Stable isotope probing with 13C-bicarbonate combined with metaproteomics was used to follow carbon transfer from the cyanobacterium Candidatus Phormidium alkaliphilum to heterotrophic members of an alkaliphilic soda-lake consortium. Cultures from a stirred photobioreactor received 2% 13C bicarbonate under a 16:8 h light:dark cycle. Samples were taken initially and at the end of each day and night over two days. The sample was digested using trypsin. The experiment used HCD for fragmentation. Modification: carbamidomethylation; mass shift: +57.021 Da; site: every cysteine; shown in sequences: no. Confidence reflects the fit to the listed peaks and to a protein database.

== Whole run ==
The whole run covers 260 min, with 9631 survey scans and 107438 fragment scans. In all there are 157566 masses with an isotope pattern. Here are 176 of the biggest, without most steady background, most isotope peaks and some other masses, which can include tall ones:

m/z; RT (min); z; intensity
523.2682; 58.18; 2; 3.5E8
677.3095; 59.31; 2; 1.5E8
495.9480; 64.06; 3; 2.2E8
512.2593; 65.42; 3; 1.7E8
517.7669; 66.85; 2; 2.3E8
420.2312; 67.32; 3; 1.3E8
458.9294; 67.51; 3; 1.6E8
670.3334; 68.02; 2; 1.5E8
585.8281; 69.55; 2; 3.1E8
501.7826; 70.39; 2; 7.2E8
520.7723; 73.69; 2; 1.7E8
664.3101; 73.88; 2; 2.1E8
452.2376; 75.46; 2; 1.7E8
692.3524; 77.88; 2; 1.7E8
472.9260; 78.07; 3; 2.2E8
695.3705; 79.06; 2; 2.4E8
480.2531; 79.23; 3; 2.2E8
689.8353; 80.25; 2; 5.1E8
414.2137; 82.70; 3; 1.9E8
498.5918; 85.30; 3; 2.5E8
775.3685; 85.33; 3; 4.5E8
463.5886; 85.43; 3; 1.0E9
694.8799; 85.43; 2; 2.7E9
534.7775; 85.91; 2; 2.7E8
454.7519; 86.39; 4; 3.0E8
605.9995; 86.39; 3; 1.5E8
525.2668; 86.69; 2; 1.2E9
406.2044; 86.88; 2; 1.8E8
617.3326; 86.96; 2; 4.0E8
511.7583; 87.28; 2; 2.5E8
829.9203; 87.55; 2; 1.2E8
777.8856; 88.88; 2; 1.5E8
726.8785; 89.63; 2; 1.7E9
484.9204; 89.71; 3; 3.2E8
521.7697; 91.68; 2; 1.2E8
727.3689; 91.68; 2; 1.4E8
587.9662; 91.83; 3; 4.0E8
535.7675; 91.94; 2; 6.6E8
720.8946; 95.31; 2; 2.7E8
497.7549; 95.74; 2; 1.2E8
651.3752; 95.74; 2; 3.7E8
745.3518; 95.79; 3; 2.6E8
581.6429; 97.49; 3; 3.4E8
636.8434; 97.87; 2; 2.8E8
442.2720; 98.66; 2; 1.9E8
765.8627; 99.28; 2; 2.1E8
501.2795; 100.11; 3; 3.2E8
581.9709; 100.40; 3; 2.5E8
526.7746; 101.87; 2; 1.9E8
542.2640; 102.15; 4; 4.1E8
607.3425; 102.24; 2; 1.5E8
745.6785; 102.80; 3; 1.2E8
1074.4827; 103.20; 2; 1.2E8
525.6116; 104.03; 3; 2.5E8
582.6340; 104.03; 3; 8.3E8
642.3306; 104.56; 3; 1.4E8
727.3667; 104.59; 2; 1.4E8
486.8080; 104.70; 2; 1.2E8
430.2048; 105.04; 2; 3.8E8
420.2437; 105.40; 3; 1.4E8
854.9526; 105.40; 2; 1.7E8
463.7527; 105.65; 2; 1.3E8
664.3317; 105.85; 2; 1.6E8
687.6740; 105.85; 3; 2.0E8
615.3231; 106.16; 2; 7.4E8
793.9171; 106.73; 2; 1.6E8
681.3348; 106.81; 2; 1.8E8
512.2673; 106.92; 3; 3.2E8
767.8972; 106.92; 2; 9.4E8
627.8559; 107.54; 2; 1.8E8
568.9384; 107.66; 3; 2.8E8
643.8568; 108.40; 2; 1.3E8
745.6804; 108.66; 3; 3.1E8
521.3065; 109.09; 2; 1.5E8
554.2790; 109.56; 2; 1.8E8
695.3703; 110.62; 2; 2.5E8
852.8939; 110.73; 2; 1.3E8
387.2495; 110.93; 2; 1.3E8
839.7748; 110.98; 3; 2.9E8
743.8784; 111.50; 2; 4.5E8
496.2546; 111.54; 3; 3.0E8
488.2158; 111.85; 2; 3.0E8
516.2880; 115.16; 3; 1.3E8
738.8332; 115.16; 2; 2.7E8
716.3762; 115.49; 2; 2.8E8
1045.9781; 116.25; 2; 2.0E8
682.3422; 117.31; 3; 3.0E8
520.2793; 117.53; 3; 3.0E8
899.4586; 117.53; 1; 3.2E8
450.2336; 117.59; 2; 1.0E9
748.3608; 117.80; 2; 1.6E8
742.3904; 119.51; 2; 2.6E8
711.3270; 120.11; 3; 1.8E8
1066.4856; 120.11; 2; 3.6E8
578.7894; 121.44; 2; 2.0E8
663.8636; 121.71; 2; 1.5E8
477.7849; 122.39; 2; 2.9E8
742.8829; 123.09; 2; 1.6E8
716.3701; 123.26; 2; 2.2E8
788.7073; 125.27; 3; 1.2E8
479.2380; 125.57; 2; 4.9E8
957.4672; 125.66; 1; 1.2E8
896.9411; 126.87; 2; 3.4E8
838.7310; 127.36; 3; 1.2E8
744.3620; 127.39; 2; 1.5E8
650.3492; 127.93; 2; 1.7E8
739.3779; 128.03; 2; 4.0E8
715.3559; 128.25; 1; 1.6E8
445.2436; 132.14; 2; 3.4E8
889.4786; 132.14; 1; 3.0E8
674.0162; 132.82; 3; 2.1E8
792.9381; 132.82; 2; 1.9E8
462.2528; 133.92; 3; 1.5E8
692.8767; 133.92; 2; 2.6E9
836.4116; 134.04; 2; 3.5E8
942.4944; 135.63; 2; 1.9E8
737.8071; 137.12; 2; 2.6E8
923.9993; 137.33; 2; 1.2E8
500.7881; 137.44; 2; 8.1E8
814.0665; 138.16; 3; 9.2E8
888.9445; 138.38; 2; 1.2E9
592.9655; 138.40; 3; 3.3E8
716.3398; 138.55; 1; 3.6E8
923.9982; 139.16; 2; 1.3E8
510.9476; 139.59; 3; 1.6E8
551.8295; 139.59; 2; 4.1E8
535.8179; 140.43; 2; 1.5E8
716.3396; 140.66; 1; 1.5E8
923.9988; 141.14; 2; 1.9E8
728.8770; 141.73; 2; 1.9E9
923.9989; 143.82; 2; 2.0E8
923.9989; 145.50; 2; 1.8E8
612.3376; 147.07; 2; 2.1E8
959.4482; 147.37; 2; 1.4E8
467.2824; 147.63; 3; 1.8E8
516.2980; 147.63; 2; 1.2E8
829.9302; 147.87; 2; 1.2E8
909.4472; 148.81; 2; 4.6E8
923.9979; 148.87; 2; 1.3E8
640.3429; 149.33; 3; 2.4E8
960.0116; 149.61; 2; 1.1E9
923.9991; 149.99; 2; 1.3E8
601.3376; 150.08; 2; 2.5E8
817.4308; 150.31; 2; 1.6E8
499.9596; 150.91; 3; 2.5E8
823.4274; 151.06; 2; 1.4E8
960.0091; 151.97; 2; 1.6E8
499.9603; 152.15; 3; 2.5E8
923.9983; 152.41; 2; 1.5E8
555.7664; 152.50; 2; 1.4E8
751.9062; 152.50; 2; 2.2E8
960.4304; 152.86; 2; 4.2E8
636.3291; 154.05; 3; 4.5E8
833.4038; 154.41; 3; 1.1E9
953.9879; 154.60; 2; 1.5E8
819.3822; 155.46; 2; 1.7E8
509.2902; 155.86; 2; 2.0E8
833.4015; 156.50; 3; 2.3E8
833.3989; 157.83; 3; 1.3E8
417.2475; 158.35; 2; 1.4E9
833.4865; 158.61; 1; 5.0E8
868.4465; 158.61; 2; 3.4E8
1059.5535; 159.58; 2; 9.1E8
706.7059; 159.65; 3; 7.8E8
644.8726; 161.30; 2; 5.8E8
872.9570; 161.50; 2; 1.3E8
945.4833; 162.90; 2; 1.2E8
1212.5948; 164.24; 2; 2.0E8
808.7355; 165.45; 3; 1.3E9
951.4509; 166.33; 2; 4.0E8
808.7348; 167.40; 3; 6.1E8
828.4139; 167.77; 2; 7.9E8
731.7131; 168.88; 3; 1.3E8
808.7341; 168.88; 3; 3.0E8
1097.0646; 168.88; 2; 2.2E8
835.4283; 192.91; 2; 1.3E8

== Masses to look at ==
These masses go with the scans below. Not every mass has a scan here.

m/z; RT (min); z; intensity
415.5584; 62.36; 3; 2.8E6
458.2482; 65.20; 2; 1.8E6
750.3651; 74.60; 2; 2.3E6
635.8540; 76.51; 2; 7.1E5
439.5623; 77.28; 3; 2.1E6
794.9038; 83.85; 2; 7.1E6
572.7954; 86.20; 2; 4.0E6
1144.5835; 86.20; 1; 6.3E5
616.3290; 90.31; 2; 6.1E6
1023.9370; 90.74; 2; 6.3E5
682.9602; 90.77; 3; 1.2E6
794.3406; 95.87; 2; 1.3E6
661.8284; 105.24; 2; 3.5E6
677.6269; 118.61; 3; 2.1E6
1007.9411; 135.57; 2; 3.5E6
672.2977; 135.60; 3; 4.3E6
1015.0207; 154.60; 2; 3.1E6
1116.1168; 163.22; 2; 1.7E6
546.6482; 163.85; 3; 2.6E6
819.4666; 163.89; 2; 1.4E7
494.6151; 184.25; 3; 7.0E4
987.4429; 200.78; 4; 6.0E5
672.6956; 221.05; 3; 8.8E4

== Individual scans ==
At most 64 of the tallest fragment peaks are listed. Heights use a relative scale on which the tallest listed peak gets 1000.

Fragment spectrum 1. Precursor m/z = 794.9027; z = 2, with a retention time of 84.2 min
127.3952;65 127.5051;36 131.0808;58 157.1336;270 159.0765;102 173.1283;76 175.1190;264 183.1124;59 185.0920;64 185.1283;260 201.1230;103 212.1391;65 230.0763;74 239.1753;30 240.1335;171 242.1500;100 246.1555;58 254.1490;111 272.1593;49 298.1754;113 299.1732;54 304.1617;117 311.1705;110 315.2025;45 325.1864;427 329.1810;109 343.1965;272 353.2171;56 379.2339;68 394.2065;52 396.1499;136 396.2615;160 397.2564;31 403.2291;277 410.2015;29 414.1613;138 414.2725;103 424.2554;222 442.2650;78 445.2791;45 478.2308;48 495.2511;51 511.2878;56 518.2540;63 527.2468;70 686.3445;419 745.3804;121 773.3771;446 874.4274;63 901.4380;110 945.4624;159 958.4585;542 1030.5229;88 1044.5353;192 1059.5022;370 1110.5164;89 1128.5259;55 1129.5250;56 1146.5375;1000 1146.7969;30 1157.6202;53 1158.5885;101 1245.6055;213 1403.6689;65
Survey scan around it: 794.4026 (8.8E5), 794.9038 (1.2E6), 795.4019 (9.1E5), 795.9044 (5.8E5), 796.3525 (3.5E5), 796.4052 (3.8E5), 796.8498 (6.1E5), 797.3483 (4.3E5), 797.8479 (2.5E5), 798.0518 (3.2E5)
Assigned peaks: y1 +R (175.1190), y2 +A (246.1555), y9 (1030.5229), y11 +GA (1158.5885), a2 (201.1230)
Suggested sequence: EVTTGASNDLQQVAR
Confidence: long shot
Close rivals: MYHIVGEKEQQAR (long shot)
Different peptides fit this precursor.

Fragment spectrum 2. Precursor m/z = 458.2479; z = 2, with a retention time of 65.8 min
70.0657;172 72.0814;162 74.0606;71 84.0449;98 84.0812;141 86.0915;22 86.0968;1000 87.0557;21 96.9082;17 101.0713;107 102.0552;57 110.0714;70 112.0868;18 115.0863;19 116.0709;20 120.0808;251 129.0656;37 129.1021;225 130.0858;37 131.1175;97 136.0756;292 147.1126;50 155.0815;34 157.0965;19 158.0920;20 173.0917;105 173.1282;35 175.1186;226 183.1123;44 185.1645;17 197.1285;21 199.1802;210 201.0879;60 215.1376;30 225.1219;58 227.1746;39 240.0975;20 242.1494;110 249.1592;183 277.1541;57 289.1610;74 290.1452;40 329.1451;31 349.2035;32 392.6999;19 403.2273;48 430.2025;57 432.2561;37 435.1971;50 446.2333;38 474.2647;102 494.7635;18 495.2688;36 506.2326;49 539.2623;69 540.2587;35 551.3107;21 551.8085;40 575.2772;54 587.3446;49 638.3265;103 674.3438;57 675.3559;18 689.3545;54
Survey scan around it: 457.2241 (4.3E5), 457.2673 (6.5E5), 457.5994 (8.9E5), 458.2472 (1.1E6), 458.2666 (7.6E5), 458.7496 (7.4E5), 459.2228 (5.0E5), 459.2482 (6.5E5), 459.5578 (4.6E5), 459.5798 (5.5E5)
Assigned peaks: y1 +R (175.1186), y2 +D (290.1452), y3 +I (403.2273), y4 +A (474.2647), y5 +L (587.3446), b2 +AE (201.0879), b3 +Q (329.1451), y1-NH3 (158.0920), y6-H2O(2+) (349.2035), a2 (173.0917), imm E-H2O (84.0449), imm L/I (86.0968), imm Q (101.0713), imm E (102.0552), imm R-NH3 (112.0868)
Suggested sequence: AEQLAIDR
Confidence: near certain

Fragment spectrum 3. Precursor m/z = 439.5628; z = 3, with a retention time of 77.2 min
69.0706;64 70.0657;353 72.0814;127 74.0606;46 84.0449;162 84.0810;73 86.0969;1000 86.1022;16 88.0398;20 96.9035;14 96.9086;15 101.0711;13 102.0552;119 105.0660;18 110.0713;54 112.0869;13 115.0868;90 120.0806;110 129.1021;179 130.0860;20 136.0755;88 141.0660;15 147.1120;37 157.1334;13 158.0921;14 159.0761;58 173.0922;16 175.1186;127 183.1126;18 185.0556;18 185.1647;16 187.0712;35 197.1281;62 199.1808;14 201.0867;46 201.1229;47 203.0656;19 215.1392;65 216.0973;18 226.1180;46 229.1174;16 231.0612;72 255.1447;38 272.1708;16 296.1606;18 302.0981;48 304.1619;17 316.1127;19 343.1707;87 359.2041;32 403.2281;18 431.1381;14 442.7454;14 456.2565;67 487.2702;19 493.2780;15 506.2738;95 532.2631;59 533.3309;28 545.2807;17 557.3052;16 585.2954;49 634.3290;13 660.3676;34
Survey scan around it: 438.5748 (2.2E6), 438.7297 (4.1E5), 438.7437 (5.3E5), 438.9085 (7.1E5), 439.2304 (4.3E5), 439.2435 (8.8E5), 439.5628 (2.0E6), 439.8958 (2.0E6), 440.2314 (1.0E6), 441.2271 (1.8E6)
Assigned peaks: y1 +R (175.1186), y2 +E (304.1619), y3 +V (403.2281), y4 +E (532.2631), y5 +K (660.3676), y8(2+) +AEL (487.2702), b2 +ID (229.1174), y1-NH3 (158.0921), y7-H2O(2+) (442.7454), a2 (201.1229), int DDA (302.0981), int DAE (316.1127), int DDAE (431.1381), imm V (72.0814), imm E-H2O (84.0449), imm K-NH3 (84.0810), imm L/I (86.0969), imm D (88.0398), imm E (102.0552), imm R-NH3 (112.0869)
Suggested sequence: IDDAELKEVER
Confidence: very likely

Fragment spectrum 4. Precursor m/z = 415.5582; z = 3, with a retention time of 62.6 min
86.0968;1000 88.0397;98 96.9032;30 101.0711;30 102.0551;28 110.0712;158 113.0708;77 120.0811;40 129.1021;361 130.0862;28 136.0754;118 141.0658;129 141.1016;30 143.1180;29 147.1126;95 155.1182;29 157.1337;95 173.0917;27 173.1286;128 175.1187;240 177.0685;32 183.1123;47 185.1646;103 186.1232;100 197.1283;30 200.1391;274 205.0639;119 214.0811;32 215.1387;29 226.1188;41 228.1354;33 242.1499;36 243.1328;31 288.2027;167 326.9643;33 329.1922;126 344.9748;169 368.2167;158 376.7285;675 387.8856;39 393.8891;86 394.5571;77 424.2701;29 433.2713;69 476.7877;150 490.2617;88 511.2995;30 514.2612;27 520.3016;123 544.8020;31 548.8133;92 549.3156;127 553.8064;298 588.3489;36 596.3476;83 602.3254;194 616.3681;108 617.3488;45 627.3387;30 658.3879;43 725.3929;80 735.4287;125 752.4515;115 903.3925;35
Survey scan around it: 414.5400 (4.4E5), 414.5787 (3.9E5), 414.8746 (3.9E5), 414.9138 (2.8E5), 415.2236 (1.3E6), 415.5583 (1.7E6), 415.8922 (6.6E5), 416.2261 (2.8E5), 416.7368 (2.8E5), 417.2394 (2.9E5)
Assigned peaks: y1 +R (175.1187), y3 +PG (329.1922), y7 (752.4515), y7(2+) (376.7285), y8(2+) +I (433.2713), y9(2+) +S (476.7877), y10(2+) +S (520.3016), y11(2+) +G (548.8133), b2 +M(+15.99)G (205.0639), y7-NH3 (735.4287), y7-NH3(2+) (368.2167), y10-H2O(2+) (511.2995), b2-CH4SO (141.0658), a2 (177.0685), precursor-CH4SO(3+) (393.8891), imm L/I (86.0968), y11(2+) iso1 (549.3156)
Suggested sequence: M(+15.99)GSSIPGIRPGR with an M+1 precursor
Confidence: near certain

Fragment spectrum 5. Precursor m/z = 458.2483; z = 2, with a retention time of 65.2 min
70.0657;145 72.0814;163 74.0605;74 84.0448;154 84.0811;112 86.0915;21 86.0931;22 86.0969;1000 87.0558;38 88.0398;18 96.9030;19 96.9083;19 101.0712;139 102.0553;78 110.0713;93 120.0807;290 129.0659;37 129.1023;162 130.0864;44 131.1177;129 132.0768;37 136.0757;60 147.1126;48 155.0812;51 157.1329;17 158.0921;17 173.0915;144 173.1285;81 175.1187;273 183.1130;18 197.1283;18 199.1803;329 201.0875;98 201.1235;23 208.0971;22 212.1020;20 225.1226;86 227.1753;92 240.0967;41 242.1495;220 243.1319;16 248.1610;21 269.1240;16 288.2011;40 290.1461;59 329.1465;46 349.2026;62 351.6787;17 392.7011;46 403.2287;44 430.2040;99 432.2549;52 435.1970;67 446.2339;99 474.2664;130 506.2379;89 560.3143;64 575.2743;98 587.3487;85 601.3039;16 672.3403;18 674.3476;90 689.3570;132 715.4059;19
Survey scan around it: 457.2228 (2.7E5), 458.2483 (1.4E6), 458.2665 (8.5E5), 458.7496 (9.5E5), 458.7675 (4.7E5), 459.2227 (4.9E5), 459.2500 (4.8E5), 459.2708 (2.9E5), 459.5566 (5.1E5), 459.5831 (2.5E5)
Same precursor as scan 2. Shared peaks include scan 2's b2, b3, y1, y2, y3, y4 and y5.
Assigned peaks: y1 +R (175.1187), y2 +D (290.1461), y3 +I (403.2287), y4 +A (474.2664), y5 +L (587.3487), y6 +Q (715.4059), b2 +AE (201.0875), b3 +Q (329.1465), y1-NH3 (158.0921), y6-H2O(2+) (349.2026), a2 (173.0915), imm E-H2O (84.0448), imm L/I (86.0969), imm D (88.0398), imm Q (101.0712), imm E (102.0553)
Suggested sequence: AEQLAIDR
Confidence: near certain

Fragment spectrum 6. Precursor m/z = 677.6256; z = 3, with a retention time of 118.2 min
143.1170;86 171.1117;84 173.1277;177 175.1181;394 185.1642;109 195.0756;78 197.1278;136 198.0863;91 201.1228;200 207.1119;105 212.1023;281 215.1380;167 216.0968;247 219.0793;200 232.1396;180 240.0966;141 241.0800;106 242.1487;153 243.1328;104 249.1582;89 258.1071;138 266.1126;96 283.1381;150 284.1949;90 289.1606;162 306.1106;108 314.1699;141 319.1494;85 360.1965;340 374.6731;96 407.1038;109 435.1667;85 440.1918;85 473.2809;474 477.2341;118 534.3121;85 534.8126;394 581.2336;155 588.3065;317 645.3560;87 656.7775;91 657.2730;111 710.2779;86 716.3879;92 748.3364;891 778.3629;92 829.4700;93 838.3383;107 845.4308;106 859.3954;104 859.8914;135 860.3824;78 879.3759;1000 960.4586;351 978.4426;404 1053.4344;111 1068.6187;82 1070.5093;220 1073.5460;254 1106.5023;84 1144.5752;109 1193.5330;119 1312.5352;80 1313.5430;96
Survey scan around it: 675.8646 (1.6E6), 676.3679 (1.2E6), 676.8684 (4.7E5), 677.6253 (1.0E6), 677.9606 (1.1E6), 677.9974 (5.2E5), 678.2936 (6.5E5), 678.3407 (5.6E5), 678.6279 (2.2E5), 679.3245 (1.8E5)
Assigned peaks: y1 +R (175.1181), y2 +N (289.1606), y3 +A (360.1965), y4 +L (473.2809), y5 +D (588.3065), y6 +C (748.3364), y6(2+) (374.6731), y7 +M (879.3759), y7(2+) (440.1918), y8 +V (978.4426), y9 +Q (1106.5023), y10 +S (1193.5330), b2 +AM(+15.99) (219.0793), b3 +S (306.1106), b5 +FQ (581.2336), b6 +E (710.2779), b7 +Q (838.3383), b9 +SQ (1053.4344), b4-H2O (435.1667), int QS-H2O (198.0863), int QS (216.0968), int QE-H2O (240.0966), int QE (258.1071), int MCD (407.1038)
Suggested sequence: AM(+15.99)SFQEQSQVMCDLANR
Confidence: very likely

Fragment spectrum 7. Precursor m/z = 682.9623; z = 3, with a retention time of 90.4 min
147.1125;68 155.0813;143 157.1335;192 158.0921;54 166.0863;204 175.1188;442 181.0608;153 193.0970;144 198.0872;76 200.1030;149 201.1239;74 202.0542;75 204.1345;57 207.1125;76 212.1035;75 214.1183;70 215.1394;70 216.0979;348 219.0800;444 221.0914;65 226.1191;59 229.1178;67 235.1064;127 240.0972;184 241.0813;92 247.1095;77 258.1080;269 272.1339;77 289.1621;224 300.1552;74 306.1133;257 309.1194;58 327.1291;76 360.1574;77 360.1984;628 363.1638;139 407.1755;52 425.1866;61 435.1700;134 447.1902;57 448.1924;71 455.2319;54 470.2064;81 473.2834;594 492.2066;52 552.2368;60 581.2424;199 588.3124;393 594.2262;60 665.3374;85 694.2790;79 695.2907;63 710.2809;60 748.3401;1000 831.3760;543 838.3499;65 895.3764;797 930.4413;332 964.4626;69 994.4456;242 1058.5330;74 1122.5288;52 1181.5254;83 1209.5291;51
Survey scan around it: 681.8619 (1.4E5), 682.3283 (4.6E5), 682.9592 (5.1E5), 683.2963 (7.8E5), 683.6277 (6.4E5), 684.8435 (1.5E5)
Relative to scan 6, this peptide measures about 16.01 Da heavier. The peaks in common include that scan's b5, b6, y1, y2, y3, y4, y5 and y6. Shifted by that mass, divided by the ion's charge: that scan's y7 to 895.3764, y7(2+) to 448.1924, y8 to 994.4456, y10 to 1209.5291.
Assigned peaks: y1 +R (175.1188), y2 +N (289.1621), y3 +A (360.1984), y4 +L (473.2834), y5 +D (588.3124), y6 +C (748.3401), y7 +M(+15.99) (895.3764), y7(2+) (448.1924), y8 +V (994.4456), y10 +SQ (1209.5291), b2 +AM(+15.99) (219.0800), b3 +S (306.1133), b5 +FQ (581.2424), b6 +E (710.2809), y1-NH3 (158.0921), y2-NH3 (272.1339), y7-CH4SO (831.3760), y8-CH4SO (930.4413), b2-CH4SO (155.0813), b4-H2O (435.1700), int QS-H2O (198.0872), int DL-CO (201.1239), int SF-CO (207.1125), int QS (216.0979), int DL (229.1178), int SF (235.1064), int QE-H2O (240.0972), int VM(+15.99) (247.1095), int QE (258.1080), int DLA (300.1552), int SFQ (363.1638), int SFQE (492.2066)
Suggested sequence: AM(+15.99)SFQEQSQVM(+15.99)CDLANR
Confidence: near certain

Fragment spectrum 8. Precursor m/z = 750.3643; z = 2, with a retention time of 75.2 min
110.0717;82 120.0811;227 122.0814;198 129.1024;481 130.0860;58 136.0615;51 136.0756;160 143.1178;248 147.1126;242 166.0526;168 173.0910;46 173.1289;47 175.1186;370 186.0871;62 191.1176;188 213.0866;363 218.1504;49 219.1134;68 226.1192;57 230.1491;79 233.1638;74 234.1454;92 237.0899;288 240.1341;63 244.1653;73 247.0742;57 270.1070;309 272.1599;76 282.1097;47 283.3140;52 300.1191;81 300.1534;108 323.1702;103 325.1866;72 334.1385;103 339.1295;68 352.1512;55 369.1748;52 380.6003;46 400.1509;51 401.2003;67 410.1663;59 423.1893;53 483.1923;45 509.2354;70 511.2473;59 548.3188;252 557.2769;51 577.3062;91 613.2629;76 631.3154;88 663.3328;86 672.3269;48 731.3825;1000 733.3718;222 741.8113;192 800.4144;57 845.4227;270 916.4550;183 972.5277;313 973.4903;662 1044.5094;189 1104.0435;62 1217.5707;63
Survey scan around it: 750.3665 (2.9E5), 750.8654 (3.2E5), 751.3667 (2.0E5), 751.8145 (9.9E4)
Assigned peaks: y1 +R (175.1186), y5 (577.3062), y7 +PG (731.3825), y8 +N (845.4227), y9 +A (916.4550), y10 +G (973.4903), y11 +A (1044.5094), y14(2+) +PDS (672.3269), b4 (369.1748), y12-H2O(2+) (557.2769), b6-H2O (509.2354), a2 (129.1024), int GPA (226.1192), int PAA (240.1341), int GPD (270.1070), int PDS-H2O (282.1097), int PDS (300.1191), int PGPA (323.1702), imm Y (136.0756)
Suggested sequence: VGPDSAGANPGPAAYR
Confidence: near certain

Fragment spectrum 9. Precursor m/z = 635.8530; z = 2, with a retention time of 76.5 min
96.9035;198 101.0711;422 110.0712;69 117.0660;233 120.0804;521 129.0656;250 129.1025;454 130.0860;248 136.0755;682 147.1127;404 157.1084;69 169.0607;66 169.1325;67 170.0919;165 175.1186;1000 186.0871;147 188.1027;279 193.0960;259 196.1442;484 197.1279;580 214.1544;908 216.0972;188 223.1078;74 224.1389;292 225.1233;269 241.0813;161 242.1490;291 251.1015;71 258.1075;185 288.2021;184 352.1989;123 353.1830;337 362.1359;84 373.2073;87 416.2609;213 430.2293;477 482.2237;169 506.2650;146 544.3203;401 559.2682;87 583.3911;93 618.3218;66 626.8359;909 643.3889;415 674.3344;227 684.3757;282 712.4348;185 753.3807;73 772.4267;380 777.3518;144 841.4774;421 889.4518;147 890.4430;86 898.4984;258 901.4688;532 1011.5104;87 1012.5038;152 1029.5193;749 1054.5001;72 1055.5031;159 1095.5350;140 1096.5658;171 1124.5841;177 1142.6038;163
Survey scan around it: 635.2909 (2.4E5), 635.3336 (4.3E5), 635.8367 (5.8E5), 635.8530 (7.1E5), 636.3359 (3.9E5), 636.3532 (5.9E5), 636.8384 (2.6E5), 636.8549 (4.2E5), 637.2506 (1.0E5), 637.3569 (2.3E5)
Assigned peaks: y1 +K (147.1127), y3 +PE (373.2073), y4 +G (430.2293), y5 +E (559.2682), b5 (583.3911), b6 +E (712.4348), b7 +E (841.4774), b8 +G (898.4984), b10 +PE (1124.5841), y1-H2O (129.1025), y1-NH3 (130.0860)
Suggested sequence: RLSIIEEGPEK
Confidence: very likely

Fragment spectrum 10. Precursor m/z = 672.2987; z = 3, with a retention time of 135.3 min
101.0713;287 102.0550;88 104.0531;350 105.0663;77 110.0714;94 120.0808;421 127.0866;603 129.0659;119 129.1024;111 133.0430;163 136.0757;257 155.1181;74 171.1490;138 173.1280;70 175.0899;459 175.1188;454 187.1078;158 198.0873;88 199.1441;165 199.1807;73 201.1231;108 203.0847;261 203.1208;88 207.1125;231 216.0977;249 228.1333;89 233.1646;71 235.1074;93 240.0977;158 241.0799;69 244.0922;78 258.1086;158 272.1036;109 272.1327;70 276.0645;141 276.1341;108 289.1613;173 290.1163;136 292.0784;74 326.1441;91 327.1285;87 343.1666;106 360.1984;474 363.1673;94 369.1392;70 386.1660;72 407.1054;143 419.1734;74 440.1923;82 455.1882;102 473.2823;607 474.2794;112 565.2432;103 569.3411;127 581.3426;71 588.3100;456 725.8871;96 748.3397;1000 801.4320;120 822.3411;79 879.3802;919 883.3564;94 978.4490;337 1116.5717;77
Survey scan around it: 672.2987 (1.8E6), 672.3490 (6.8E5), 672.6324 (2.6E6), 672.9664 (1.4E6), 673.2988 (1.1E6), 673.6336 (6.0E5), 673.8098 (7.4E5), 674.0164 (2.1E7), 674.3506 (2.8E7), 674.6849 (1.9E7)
Compared with scan 6, the neutral mass is about 15.98 Da lighter. Shared peaks include scan 6's y2, y3, y4, y5, y6, y7, y7(2+) and y8. Moved by the same mass: that scan's b5 to 565.2432, b7 to 822.3411.
Assigned peaks: y1 +R (175.1188), y2 +N (289.1613), y3 +A (360.1984), y4 +L (473.2823), y5 +D (588.3100), y6 +C (748.3397), y7 +M (879.3802), y7(2+) (440.1923), y8 +V (978.4490), b2 +AM (203.0847), b3 +S (290.1163), b5 +FQ (565.2432), b7 +EQ (822.3411), y2-NH3 (272.1327), b3-H2O (272.1036), b4-H2O (419.1734), a2 (175.0899), int QS-H2O (198.0873), int SF-CO (207.1125), int QS (216.0977), int QV (228.1333), int SF (235.1074), int QE-H2O (240.0977), int QE (258.1086), int CD (276.0645), int FQ (276.1341), int MC (292.0784), int SFQ (363.1673), int QEQ (386.1660), int MCD (407.1054), imm Q (101.0713), imm E (102.0550), imm M (104.0531), imm F (120.0808), imm C(cam) (133.0430)
Suggested sequence: AMSFQEQSQVMCDLANR
Confidence: near certain

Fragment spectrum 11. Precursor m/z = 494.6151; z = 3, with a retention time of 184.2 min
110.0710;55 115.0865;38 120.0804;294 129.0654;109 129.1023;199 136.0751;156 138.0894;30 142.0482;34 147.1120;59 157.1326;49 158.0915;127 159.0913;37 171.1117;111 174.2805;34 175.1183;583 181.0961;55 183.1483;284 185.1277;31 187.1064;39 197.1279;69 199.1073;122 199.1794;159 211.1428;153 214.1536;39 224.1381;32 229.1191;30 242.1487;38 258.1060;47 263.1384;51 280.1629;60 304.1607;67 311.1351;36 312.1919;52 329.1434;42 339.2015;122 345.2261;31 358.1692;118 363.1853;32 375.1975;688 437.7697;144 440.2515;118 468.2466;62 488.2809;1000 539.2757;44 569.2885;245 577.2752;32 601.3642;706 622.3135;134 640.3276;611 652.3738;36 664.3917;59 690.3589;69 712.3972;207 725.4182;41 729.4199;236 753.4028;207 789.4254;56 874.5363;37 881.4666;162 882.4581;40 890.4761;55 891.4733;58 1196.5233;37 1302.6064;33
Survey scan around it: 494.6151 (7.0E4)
Assigned peaks: y1 +R (175.1183), y2 +E (304.1607), y3 +A (375.1975), y4 +I (488.2809), y5 +I (601.3642), y6 +Q (729.4199), b2 +TP (199.1073), b3 +I (312.1919), b4 +Q (440.2515), b5 +E (569.2885), b6 +A (640.3276), b7 +I (753.4028), b8 +Q (881.4666), y1-NH3 (158.0915), y3-NH3 (358.1692), y6-NH3 (712.3972), b2-H2O (181.0961), b6-H2O (622.3135), a2 (171.1117), a7 (725.4182), int AI-CO (157.1326), int PI-CO (183.1483), int AI (185.1277), int PI (211.1428), int IQ-CO (214.1536), int IQ (242.1487), int QE (258.1060), int QEA-H2O (311.1351), int QEA (329.1434), int PIQ (339.2015), int PIQE (468.2466)
Suggested sequence: TPIQEAIQIIAER
Confidence: near certain

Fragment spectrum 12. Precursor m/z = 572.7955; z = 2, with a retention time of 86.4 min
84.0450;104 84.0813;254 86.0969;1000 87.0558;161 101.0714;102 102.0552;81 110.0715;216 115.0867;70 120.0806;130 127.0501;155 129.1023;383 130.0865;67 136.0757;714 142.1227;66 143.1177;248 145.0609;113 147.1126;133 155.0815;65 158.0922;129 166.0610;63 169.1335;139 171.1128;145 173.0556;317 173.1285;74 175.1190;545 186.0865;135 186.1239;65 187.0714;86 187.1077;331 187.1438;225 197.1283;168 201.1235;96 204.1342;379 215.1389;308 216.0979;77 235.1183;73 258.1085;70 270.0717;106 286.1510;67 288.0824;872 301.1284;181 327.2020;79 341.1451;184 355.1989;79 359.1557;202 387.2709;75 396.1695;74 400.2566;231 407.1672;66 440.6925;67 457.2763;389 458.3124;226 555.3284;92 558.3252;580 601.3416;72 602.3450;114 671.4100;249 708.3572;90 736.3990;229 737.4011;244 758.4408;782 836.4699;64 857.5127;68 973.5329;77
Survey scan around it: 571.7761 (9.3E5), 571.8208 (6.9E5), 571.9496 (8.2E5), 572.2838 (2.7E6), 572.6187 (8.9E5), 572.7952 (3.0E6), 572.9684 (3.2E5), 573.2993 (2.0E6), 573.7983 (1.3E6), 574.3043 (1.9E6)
Assigned peaks: y1 +K (147.1126), y2 +G (204.1342), y4 +PV (400.2566), y5 +G (457.2763), y6 +T (558.3252), y7 +I (671.4100), y8 +S (758.4408), y9 +V (857.5127), b2 +GD (173.0556), b3 +D (288.0824), y1-H2O (129.1023), y1-NH3 (130.0865), y2-H2O (186.1239), y2-NH3 (187.1077), y7-H2O(2+) (327.2020), b3-H2O (270.0717), a2 (145.0609), int GP (155.0815), int PV-CO (169.1335), int SI-CO (173.1285), int IT-CO (187.1438), int PV (197.1283), int SI (201.1235), int IT (215.1389), int TGPV (355.1989), imm K-NH3 (84.0813), imm L/I (86.0969)
Suggested sequence: GDDVSITGPVGK
Confidence: near certain

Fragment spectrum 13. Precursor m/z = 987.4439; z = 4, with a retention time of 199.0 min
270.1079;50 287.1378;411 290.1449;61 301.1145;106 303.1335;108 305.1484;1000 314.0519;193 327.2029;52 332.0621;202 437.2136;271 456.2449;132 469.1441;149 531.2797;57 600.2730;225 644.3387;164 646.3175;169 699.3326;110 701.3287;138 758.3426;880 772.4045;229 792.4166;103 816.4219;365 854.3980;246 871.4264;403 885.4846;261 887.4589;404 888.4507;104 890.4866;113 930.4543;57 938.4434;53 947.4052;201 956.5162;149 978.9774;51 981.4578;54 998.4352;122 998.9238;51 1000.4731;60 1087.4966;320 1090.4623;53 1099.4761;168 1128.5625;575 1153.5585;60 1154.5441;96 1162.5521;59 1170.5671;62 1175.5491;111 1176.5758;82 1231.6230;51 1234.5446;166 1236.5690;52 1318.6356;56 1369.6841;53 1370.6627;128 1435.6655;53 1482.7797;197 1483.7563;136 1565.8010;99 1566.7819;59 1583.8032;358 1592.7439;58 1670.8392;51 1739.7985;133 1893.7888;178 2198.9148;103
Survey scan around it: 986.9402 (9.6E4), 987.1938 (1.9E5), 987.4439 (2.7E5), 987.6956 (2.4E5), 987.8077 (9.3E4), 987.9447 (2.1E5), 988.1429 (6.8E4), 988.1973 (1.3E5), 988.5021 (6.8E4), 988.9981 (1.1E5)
Assigned peaks: nothing assigned
Suggested sequence: no confident match

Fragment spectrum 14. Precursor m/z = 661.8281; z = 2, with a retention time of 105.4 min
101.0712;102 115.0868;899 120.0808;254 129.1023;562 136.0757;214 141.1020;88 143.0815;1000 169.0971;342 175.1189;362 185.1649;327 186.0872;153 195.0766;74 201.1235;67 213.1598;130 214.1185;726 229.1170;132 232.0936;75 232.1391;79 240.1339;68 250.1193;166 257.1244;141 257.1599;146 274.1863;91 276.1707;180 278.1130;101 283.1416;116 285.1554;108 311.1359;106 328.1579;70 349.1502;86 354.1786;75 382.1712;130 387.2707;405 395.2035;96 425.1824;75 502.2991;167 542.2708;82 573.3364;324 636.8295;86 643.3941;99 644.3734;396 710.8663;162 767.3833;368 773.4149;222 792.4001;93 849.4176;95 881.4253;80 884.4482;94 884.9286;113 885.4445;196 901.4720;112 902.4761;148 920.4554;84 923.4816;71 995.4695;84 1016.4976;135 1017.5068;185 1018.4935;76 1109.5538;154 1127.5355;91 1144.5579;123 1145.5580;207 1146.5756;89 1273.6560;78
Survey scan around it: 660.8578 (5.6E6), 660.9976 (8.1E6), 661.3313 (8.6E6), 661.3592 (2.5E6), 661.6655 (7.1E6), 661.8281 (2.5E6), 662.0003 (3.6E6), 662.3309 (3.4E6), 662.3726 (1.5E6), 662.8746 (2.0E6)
Assigned peaks: y1 +R (175.1189), y2 +G (232.1391), y3 +Y (395.2035), y4 +F (542.2708), y6 +PQ (767.3833), y7 +N (881.4253), y8 +N (995.4695), b2 +LD (229.1170), a2 (201.1235), imm Q (101.0712), imm F (120.0808), imm Y (136.0757)
Suggested sequence: LDVNNPQFYGR
Confidence: near certain
Likely also present: AAAANYFKQDQEAADLVR (3+, m/z 661.00): b2 (143.0815), b3 (214.1185), y2 (274.1863), b4 (285.1554), y3 (387.2707), y4 (502.2991), y5 (573.3364), y6 (644.3734), y7 (773.4149), y8 (901.4720), y9 (1016.4976), y10 (1144.5579)

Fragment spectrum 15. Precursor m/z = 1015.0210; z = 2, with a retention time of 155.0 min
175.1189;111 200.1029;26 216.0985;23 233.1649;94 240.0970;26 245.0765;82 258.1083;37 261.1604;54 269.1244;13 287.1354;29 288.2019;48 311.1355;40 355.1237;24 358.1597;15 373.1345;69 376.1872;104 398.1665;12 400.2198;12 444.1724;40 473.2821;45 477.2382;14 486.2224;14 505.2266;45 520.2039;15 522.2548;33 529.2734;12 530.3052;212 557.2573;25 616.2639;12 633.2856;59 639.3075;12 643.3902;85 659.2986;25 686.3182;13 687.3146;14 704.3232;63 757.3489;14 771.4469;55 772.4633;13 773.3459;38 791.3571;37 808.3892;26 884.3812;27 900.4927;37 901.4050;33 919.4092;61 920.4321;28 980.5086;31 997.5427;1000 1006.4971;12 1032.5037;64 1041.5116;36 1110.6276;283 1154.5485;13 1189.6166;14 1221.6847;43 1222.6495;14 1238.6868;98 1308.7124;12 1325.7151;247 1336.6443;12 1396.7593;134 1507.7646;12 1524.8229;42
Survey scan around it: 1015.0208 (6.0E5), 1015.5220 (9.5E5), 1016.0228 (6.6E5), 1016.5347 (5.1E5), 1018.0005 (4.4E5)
Assigned peaks: y1 +R (175.1189), y2 +I (288.2019), y4 +GQ (473.2821), y5 +G (530.3052), y6 +L (643.3902), y7 +Q (771.4469), y8 +E (900.4927), y9 +P (997.5427), y10 +L (1110.6276), y11 +Q (1238.6868), y12 +S (1325.7151), y13 +A (1396.7593), y14 +Q (1524.8229), b2 +FL (261.1604), b3 +D (376.1872), b4 +E (505.2266), b5 +Q (633.2856), b6 +A (704.3232), b7 +S (791.3571), b8 +Q (919.4092), b9 +L (1032.5037), y9-NH3 (980.5086), b5-NH3 (616.2639), b6-H2O (686.3182), b7-H2O (773.3459), b8-H2O (901.4050), a2 (233.1649), a4 (477.2382), precursor-NH3(2+) (1006.4971), int QA (200.1029), int SQ (216.0985), int EQ-H2O (240.0970), int DE (245.0765), int EQ (258.1083), int QAS-H2O (269.1244), int QAS (287.1354), int DEQ-H2O (355.1237), int LDE (358.1597), int DEQ (373.1345), int ASQL (400.2198), int DEQA (444.1724), int LDEQ (486.2224)
Suggested sequence: FLDEQASQLPEQLGGQIR
Confidence: near certain

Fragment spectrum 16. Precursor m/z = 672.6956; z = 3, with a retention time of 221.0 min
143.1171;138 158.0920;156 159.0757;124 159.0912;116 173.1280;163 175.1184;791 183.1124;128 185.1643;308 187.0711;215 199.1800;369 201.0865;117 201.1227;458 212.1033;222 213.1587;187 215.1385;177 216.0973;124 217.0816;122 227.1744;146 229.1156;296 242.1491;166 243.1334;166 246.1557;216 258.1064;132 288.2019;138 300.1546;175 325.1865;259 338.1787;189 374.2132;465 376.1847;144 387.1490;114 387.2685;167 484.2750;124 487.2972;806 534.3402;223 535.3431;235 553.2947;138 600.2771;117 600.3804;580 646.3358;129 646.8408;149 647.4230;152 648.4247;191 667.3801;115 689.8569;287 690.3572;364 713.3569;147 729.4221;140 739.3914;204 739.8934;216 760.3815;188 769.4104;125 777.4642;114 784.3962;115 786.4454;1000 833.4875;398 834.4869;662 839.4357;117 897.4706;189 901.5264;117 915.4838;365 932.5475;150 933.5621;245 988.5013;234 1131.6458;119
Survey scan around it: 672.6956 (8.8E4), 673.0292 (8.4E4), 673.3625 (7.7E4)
Assigned peaks: y1 +R (175.1184), y2 +A (246.1557), y3 +Q (374.2132), y4 +L (487.2972), y5 +I (600.3804), y6 +E (729.4221), y7 +G (786.4454), y8 +E (915.4838), b2 +LI (227.1744), b4 +QE (484.2750), b6 +EF (760.3815), b8 +LD (988.5013), y1-NH3 (158.0920), y7-NH3 (769.4104), y8-H2O (897.4706), a2 (199.1800), int LEG (300.1546), int FLD (376.1847), int QEE (387.1490)
Suggested sequence: LIQEEFLDLEGEILQAR
Confidence: near certain

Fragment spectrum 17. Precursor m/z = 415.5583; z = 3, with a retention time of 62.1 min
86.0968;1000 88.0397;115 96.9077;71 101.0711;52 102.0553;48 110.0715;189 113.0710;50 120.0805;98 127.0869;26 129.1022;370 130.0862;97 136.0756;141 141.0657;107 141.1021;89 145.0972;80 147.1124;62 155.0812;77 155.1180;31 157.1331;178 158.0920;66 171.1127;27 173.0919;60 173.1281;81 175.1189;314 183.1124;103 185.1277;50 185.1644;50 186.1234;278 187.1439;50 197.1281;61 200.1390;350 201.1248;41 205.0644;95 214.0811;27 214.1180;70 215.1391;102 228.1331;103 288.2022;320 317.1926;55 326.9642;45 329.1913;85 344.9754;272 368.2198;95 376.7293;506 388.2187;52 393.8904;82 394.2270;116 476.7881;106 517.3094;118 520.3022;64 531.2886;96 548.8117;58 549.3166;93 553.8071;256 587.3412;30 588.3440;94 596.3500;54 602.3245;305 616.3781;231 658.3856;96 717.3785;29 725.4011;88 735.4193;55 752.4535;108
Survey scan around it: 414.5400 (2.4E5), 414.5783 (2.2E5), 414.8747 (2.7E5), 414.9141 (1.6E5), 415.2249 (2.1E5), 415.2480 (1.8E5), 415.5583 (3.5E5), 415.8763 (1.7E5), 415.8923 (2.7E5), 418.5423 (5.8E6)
Assigned peaks: y1 +R (175.1189), y3 +PG (329.1913), y7 (752.4535), y7(2+) (376.7293), y9(2+) +SI (476.7881), y10(2+) +S (520.3022), y11(2+) +G (548.8117), b2 +M(+15.99)G (205.0644), y1-NH3 (158.0920), y7-NH3 (735.4193), y7-NH3(2+) (368.2198), b2-CH4SO (141.0657), precursor-CH4SO(3+) (393.8904), imm L/I (86.0968), precursor-CH4SO(3+) iso1 (394.2270), y11(2+) iso1 (549.3166)
Suggested sequence: M(+15.99)GSSIPGIRPGR with an M+1 precursor
Confidence: near certain

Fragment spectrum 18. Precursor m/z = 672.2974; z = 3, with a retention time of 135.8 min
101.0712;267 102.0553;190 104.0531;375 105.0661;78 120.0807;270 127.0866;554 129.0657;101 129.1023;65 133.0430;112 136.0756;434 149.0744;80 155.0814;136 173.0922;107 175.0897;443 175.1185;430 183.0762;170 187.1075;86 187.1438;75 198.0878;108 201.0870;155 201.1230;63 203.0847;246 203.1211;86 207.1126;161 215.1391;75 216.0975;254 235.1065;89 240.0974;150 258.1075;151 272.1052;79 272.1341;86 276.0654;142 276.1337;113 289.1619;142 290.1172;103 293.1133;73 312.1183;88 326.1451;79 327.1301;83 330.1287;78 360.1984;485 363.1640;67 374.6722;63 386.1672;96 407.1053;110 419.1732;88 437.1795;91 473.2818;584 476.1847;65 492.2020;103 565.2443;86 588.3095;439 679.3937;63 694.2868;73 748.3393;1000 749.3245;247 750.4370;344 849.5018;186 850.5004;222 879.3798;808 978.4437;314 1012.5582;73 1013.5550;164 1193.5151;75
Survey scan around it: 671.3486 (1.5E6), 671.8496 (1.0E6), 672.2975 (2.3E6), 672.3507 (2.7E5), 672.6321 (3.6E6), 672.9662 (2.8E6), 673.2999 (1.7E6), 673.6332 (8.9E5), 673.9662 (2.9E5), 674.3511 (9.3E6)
The same precursor as scan 10. Shared peaks include scan 10's y1, y2, y3, y4, y5, y6, y7 and y8.
Assigned peaks: y1 +R (175.1185), y2 +N (289.1619), y3 +A (360.1984), y4 +L (473.2818), y5 +D (588.3095), y6 +C (748.3393), y6(2+) (374.6722), y7 +M (879.3798), y8 +V (978.4437), b2 +AM (203.0847), b3 +S (290.1172), b5 +FQ (565.2443), b6 +E (694.2868), y2-NH3 (272.1341), b3-H2O (272.1052), b4-H2O (419.1732), a2 (175.0897), int QS-H2O (198.0878), int SF-CO (207.1126), int QS (216.0975), int SF (235.1065), int QE-H2O (240.0974), int QE (258.1075), int CD (276.0654), int FQ (276.1337), int SFQ (363.1640), int QEQ (386.1672), int MCD (407.1053), imm Q (101.0712), imm E (102.0553), imm M (104.0531), imm F (120.0807), imm C(cam) (133.0430)
Suggested sequence: AMSFQEQSQVMCDLANR
Confidence: near certain

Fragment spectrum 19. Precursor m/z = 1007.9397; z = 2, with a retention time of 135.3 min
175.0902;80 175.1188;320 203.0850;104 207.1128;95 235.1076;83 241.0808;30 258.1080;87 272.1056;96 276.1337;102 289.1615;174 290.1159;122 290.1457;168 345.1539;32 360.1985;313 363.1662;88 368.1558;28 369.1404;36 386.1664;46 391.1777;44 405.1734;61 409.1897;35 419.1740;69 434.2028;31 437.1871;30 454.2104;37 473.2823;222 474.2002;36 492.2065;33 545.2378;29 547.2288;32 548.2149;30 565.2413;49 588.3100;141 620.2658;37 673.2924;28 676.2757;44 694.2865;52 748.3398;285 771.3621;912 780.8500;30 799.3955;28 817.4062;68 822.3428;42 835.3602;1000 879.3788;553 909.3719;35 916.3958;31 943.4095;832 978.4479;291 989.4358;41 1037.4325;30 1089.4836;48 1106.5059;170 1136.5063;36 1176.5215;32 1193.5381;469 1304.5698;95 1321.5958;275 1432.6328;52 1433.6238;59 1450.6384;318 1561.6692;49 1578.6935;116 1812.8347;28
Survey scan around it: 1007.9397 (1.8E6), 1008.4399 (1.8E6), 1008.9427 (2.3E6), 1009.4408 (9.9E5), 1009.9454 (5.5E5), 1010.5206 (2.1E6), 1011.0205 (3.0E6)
The same neutral mass as scan 18, at another charge. Recurring here: that scan's y1, y2, y3, y4, y5, y6, y7 and y8.
Assigned peaks: y1 +R (175.1188), y2 +N (289.1615), y3 +A (360.1985), y4 +L (473.2823), y5 +D (588.3100), y6 +C (748.3398), y7 +M (879.3788), y8 +V (978.4479), y9 +Q (1106.5059), y10 +S (1193.5381), y11 +Q (1321.5958), y12 +E (1450.6384), y13 +Q (1578.6935), b2 +AM (203.0850), b3 +S (290.1159), b4 +F (437.1871), b5 +Q (565.2413), b6 +E (694.2865), b7 +Q (822.3428), b8 +S (909.3719), b9 +Q (1037.4325), b10 +V (1136.5063), y9-NH3 (1089.4836), y9-NH3(2+) (545.2378), y10-NH3 (1176.5215), y11-NH3 (1304.5698), y12-H2O (1432.6328), y12-NH3 (1433.6238), y13-NH3 (1561.6692), y13-H2O(2+) (780.8500), b3-H2O (272.1056), b4-H2O (419.1740), b5-H2O (547.2288), b5-NH3 (548.2149), b6-H2O (676.2757), a2 (175.0902), a4 (409.1897), int SF-CO (207.1128), int SF (235.1076), int QE (258.1080), int FQ (276.1337), int SFQ-H2O (345.1539), int SFQ (363.1662), int QEQ-H2O (368.1558), int QEQ (386.1664), int FQE (405.1734), int SFQE (492.2065)
Suggested sequence: AMSFQEQSQVMCDLANR
Confidence: near certain

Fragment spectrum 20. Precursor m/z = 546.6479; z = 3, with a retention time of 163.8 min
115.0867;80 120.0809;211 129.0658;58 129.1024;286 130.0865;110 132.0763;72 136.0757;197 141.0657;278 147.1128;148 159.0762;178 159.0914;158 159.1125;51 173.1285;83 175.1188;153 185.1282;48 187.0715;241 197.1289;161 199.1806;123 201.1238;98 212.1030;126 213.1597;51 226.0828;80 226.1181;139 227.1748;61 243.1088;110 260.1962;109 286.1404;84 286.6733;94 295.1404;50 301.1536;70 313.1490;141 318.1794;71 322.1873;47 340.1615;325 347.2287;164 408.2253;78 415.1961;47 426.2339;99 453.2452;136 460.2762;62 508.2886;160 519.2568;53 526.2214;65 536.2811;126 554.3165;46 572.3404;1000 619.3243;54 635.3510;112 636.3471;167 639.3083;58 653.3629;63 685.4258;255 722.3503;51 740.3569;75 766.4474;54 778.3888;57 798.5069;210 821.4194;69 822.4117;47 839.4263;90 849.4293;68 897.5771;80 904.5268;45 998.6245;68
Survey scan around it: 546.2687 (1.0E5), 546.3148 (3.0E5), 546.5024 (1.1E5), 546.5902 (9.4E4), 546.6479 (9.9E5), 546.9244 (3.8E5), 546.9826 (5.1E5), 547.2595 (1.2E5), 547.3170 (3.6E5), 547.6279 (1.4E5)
Assigned peaks: y1 +K (147.1128), y2 +L (260.1962), y3 +S (347.2287), y5 +PQ (572.3404), y5(2+) (286.6733), y6 +L (685.4258), y7 +I (798.5069), y8 +V (897.5771), y9 +T (998.6245), b2 +AD (187.0715), b5 +PNQ (526.2214), b6 +L (639.3083), b7 +T (740.3569), b8 +V (839.4263), y1-H2O (129.1024), y1-NH3 (130.0865), b7-H2O (722.3503), b8-H2O (821.4194), a2 (159.0762), int PQS-H2O (295.1404), int PQS (313.1490), int PNQ (340.1615), int LPQS (426.2339), int PNQL (453.2452), int PNQLTV (653.3629)
Suggested sequence: ADPNQLTVILPQSLK with an M+1 precursor
Confidence: near certain

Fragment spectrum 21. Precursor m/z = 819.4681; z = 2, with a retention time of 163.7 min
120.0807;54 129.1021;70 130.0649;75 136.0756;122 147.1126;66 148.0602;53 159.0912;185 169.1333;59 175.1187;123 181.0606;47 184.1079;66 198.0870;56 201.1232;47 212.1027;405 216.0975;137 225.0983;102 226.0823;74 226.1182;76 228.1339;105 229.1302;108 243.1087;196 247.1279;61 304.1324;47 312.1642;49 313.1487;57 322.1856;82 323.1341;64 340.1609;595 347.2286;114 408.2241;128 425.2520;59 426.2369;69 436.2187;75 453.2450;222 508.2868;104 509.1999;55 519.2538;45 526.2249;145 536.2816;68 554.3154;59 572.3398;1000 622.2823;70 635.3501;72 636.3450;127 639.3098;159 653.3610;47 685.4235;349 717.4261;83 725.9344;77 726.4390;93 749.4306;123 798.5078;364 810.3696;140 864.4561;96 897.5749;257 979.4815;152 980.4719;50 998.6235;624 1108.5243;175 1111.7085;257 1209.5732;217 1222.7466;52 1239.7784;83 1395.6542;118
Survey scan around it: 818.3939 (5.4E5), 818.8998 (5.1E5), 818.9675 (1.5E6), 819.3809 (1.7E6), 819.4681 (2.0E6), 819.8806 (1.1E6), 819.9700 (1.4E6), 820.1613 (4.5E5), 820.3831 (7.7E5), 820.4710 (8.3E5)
Assigned peaks: y1 +K (147.1126), y3 +SL (347.2286), y5 +PQ (572.3398), y6 +L (685.4235), y7 +I (798.5078), y8 +V (897.5749), y9 +T (998.6235), y10 +L (1111.7085), y13(2+) +PNQ (725.9344), b5 (526.2249), b6 +L (639.3098), y1-H2O (129.1021), y11-NH3 (1222.7466), y13-NH3(2+) (717.4261), b5-NH3 (509.1999), b6-NH3 (622.2823), int PN-CO (184.1079), int QS-H2O (198.0870), int TV (201.1232), int PN (212.1027), int QS (216.0975), int PQ (226.1182), int NQ (243.1087), int PQS (313.1487), int PNQ (340.1609), int LPQS (426.2369), int PNQL (453.2450), int PNQLTV (653.3610), y13(2+) iso1 (726.4390)
Suggested sequence: ADPNQLTVILPQSLK with an M+1 precursor
Confidence: near certain

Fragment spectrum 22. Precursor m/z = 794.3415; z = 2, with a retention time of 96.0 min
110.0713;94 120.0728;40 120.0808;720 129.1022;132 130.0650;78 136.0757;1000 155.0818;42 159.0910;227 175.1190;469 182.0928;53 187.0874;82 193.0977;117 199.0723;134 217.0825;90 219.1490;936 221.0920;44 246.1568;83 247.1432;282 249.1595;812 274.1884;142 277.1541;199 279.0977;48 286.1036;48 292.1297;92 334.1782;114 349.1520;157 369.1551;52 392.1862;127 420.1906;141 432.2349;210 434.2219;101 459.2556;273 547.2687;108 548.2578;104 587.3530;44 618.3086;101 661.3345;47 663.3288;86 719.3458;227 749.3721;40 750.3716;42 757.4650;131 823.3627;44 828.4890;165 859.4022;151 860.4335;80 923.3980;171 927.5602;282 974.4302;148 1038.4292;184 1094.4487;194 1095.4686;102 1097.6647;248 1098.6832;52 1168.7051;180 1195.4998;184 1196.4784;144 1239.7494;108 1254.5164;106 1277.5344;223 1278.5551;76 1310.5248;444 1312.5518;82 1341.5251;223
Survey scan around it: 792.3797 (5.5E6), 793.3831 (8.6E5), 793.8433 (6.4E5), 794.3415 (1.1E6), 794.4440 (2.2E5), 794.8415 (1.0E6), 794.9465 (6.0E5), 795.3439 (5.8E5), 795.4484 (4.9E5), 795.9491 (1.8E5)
Assigned peaks: y1 +R (175.1190), y8 (923.3980), y9 +D (1038.4292), y11 +SE (1254.5164), y12 +S (1341.5251), b2 +FV (247.1432), b3 +S (334.1782), a2 (219.1490), imm F (120.0808), imm W (159.0910)
Suggested sequence: FVSSEDGMTADWSR
Confidence: very likely

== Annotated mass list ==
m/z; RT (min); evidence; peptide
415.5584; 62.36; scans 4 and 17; M(+15.99)GSSIPGIRPGR with an M+1 precursor
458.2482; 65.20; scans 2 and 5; AEQLAIDR
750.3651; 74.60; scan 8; VGPDSAGANPGPAAYR
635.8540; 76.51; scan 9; RLSIIEEGPEK
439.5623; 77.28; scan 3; IDDAELKEVER
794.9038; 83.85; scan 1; EVTTGASNDLQQVAR (only a guess)
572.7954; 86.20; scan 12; GDDVSITGPVGK
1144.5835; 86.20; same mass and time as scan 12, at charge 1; GDDVSITGPVGK
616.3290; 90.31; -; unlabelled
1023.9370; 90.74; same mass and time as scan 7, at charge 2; AM(+15.99)SFQEQSQVM(+15.99)CDLANR
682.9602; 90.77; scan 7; AM(+15.99)SFQEQSQVM(+15.99)CDLANR
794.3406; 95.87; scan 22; FVSSEDGMTADWSR
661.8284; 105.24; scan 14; LDVNNPQFYGR
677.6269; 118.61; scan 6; AM(+15.99)SFQEQSQVMCDLANR
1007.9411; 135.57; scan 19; AMSFQEQSQVMCDLANR
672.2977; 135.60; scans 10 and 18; AMSFQEQSQVMCDLANR
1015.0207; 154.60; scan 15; FLDEQASQLPEQLGGQIR
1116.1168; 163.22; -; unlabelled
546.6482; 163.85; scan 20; ADPNQLTVILPQSLK with an M+1 precursor
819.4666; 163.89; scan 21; ADPNQLTVILPQSLK with an M+1 precursor
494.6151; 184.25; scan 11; TPIQEAIQIIAER
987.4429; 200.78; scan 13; unlabelled
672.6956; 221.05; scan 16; LIQEEFLDLEGEILQAR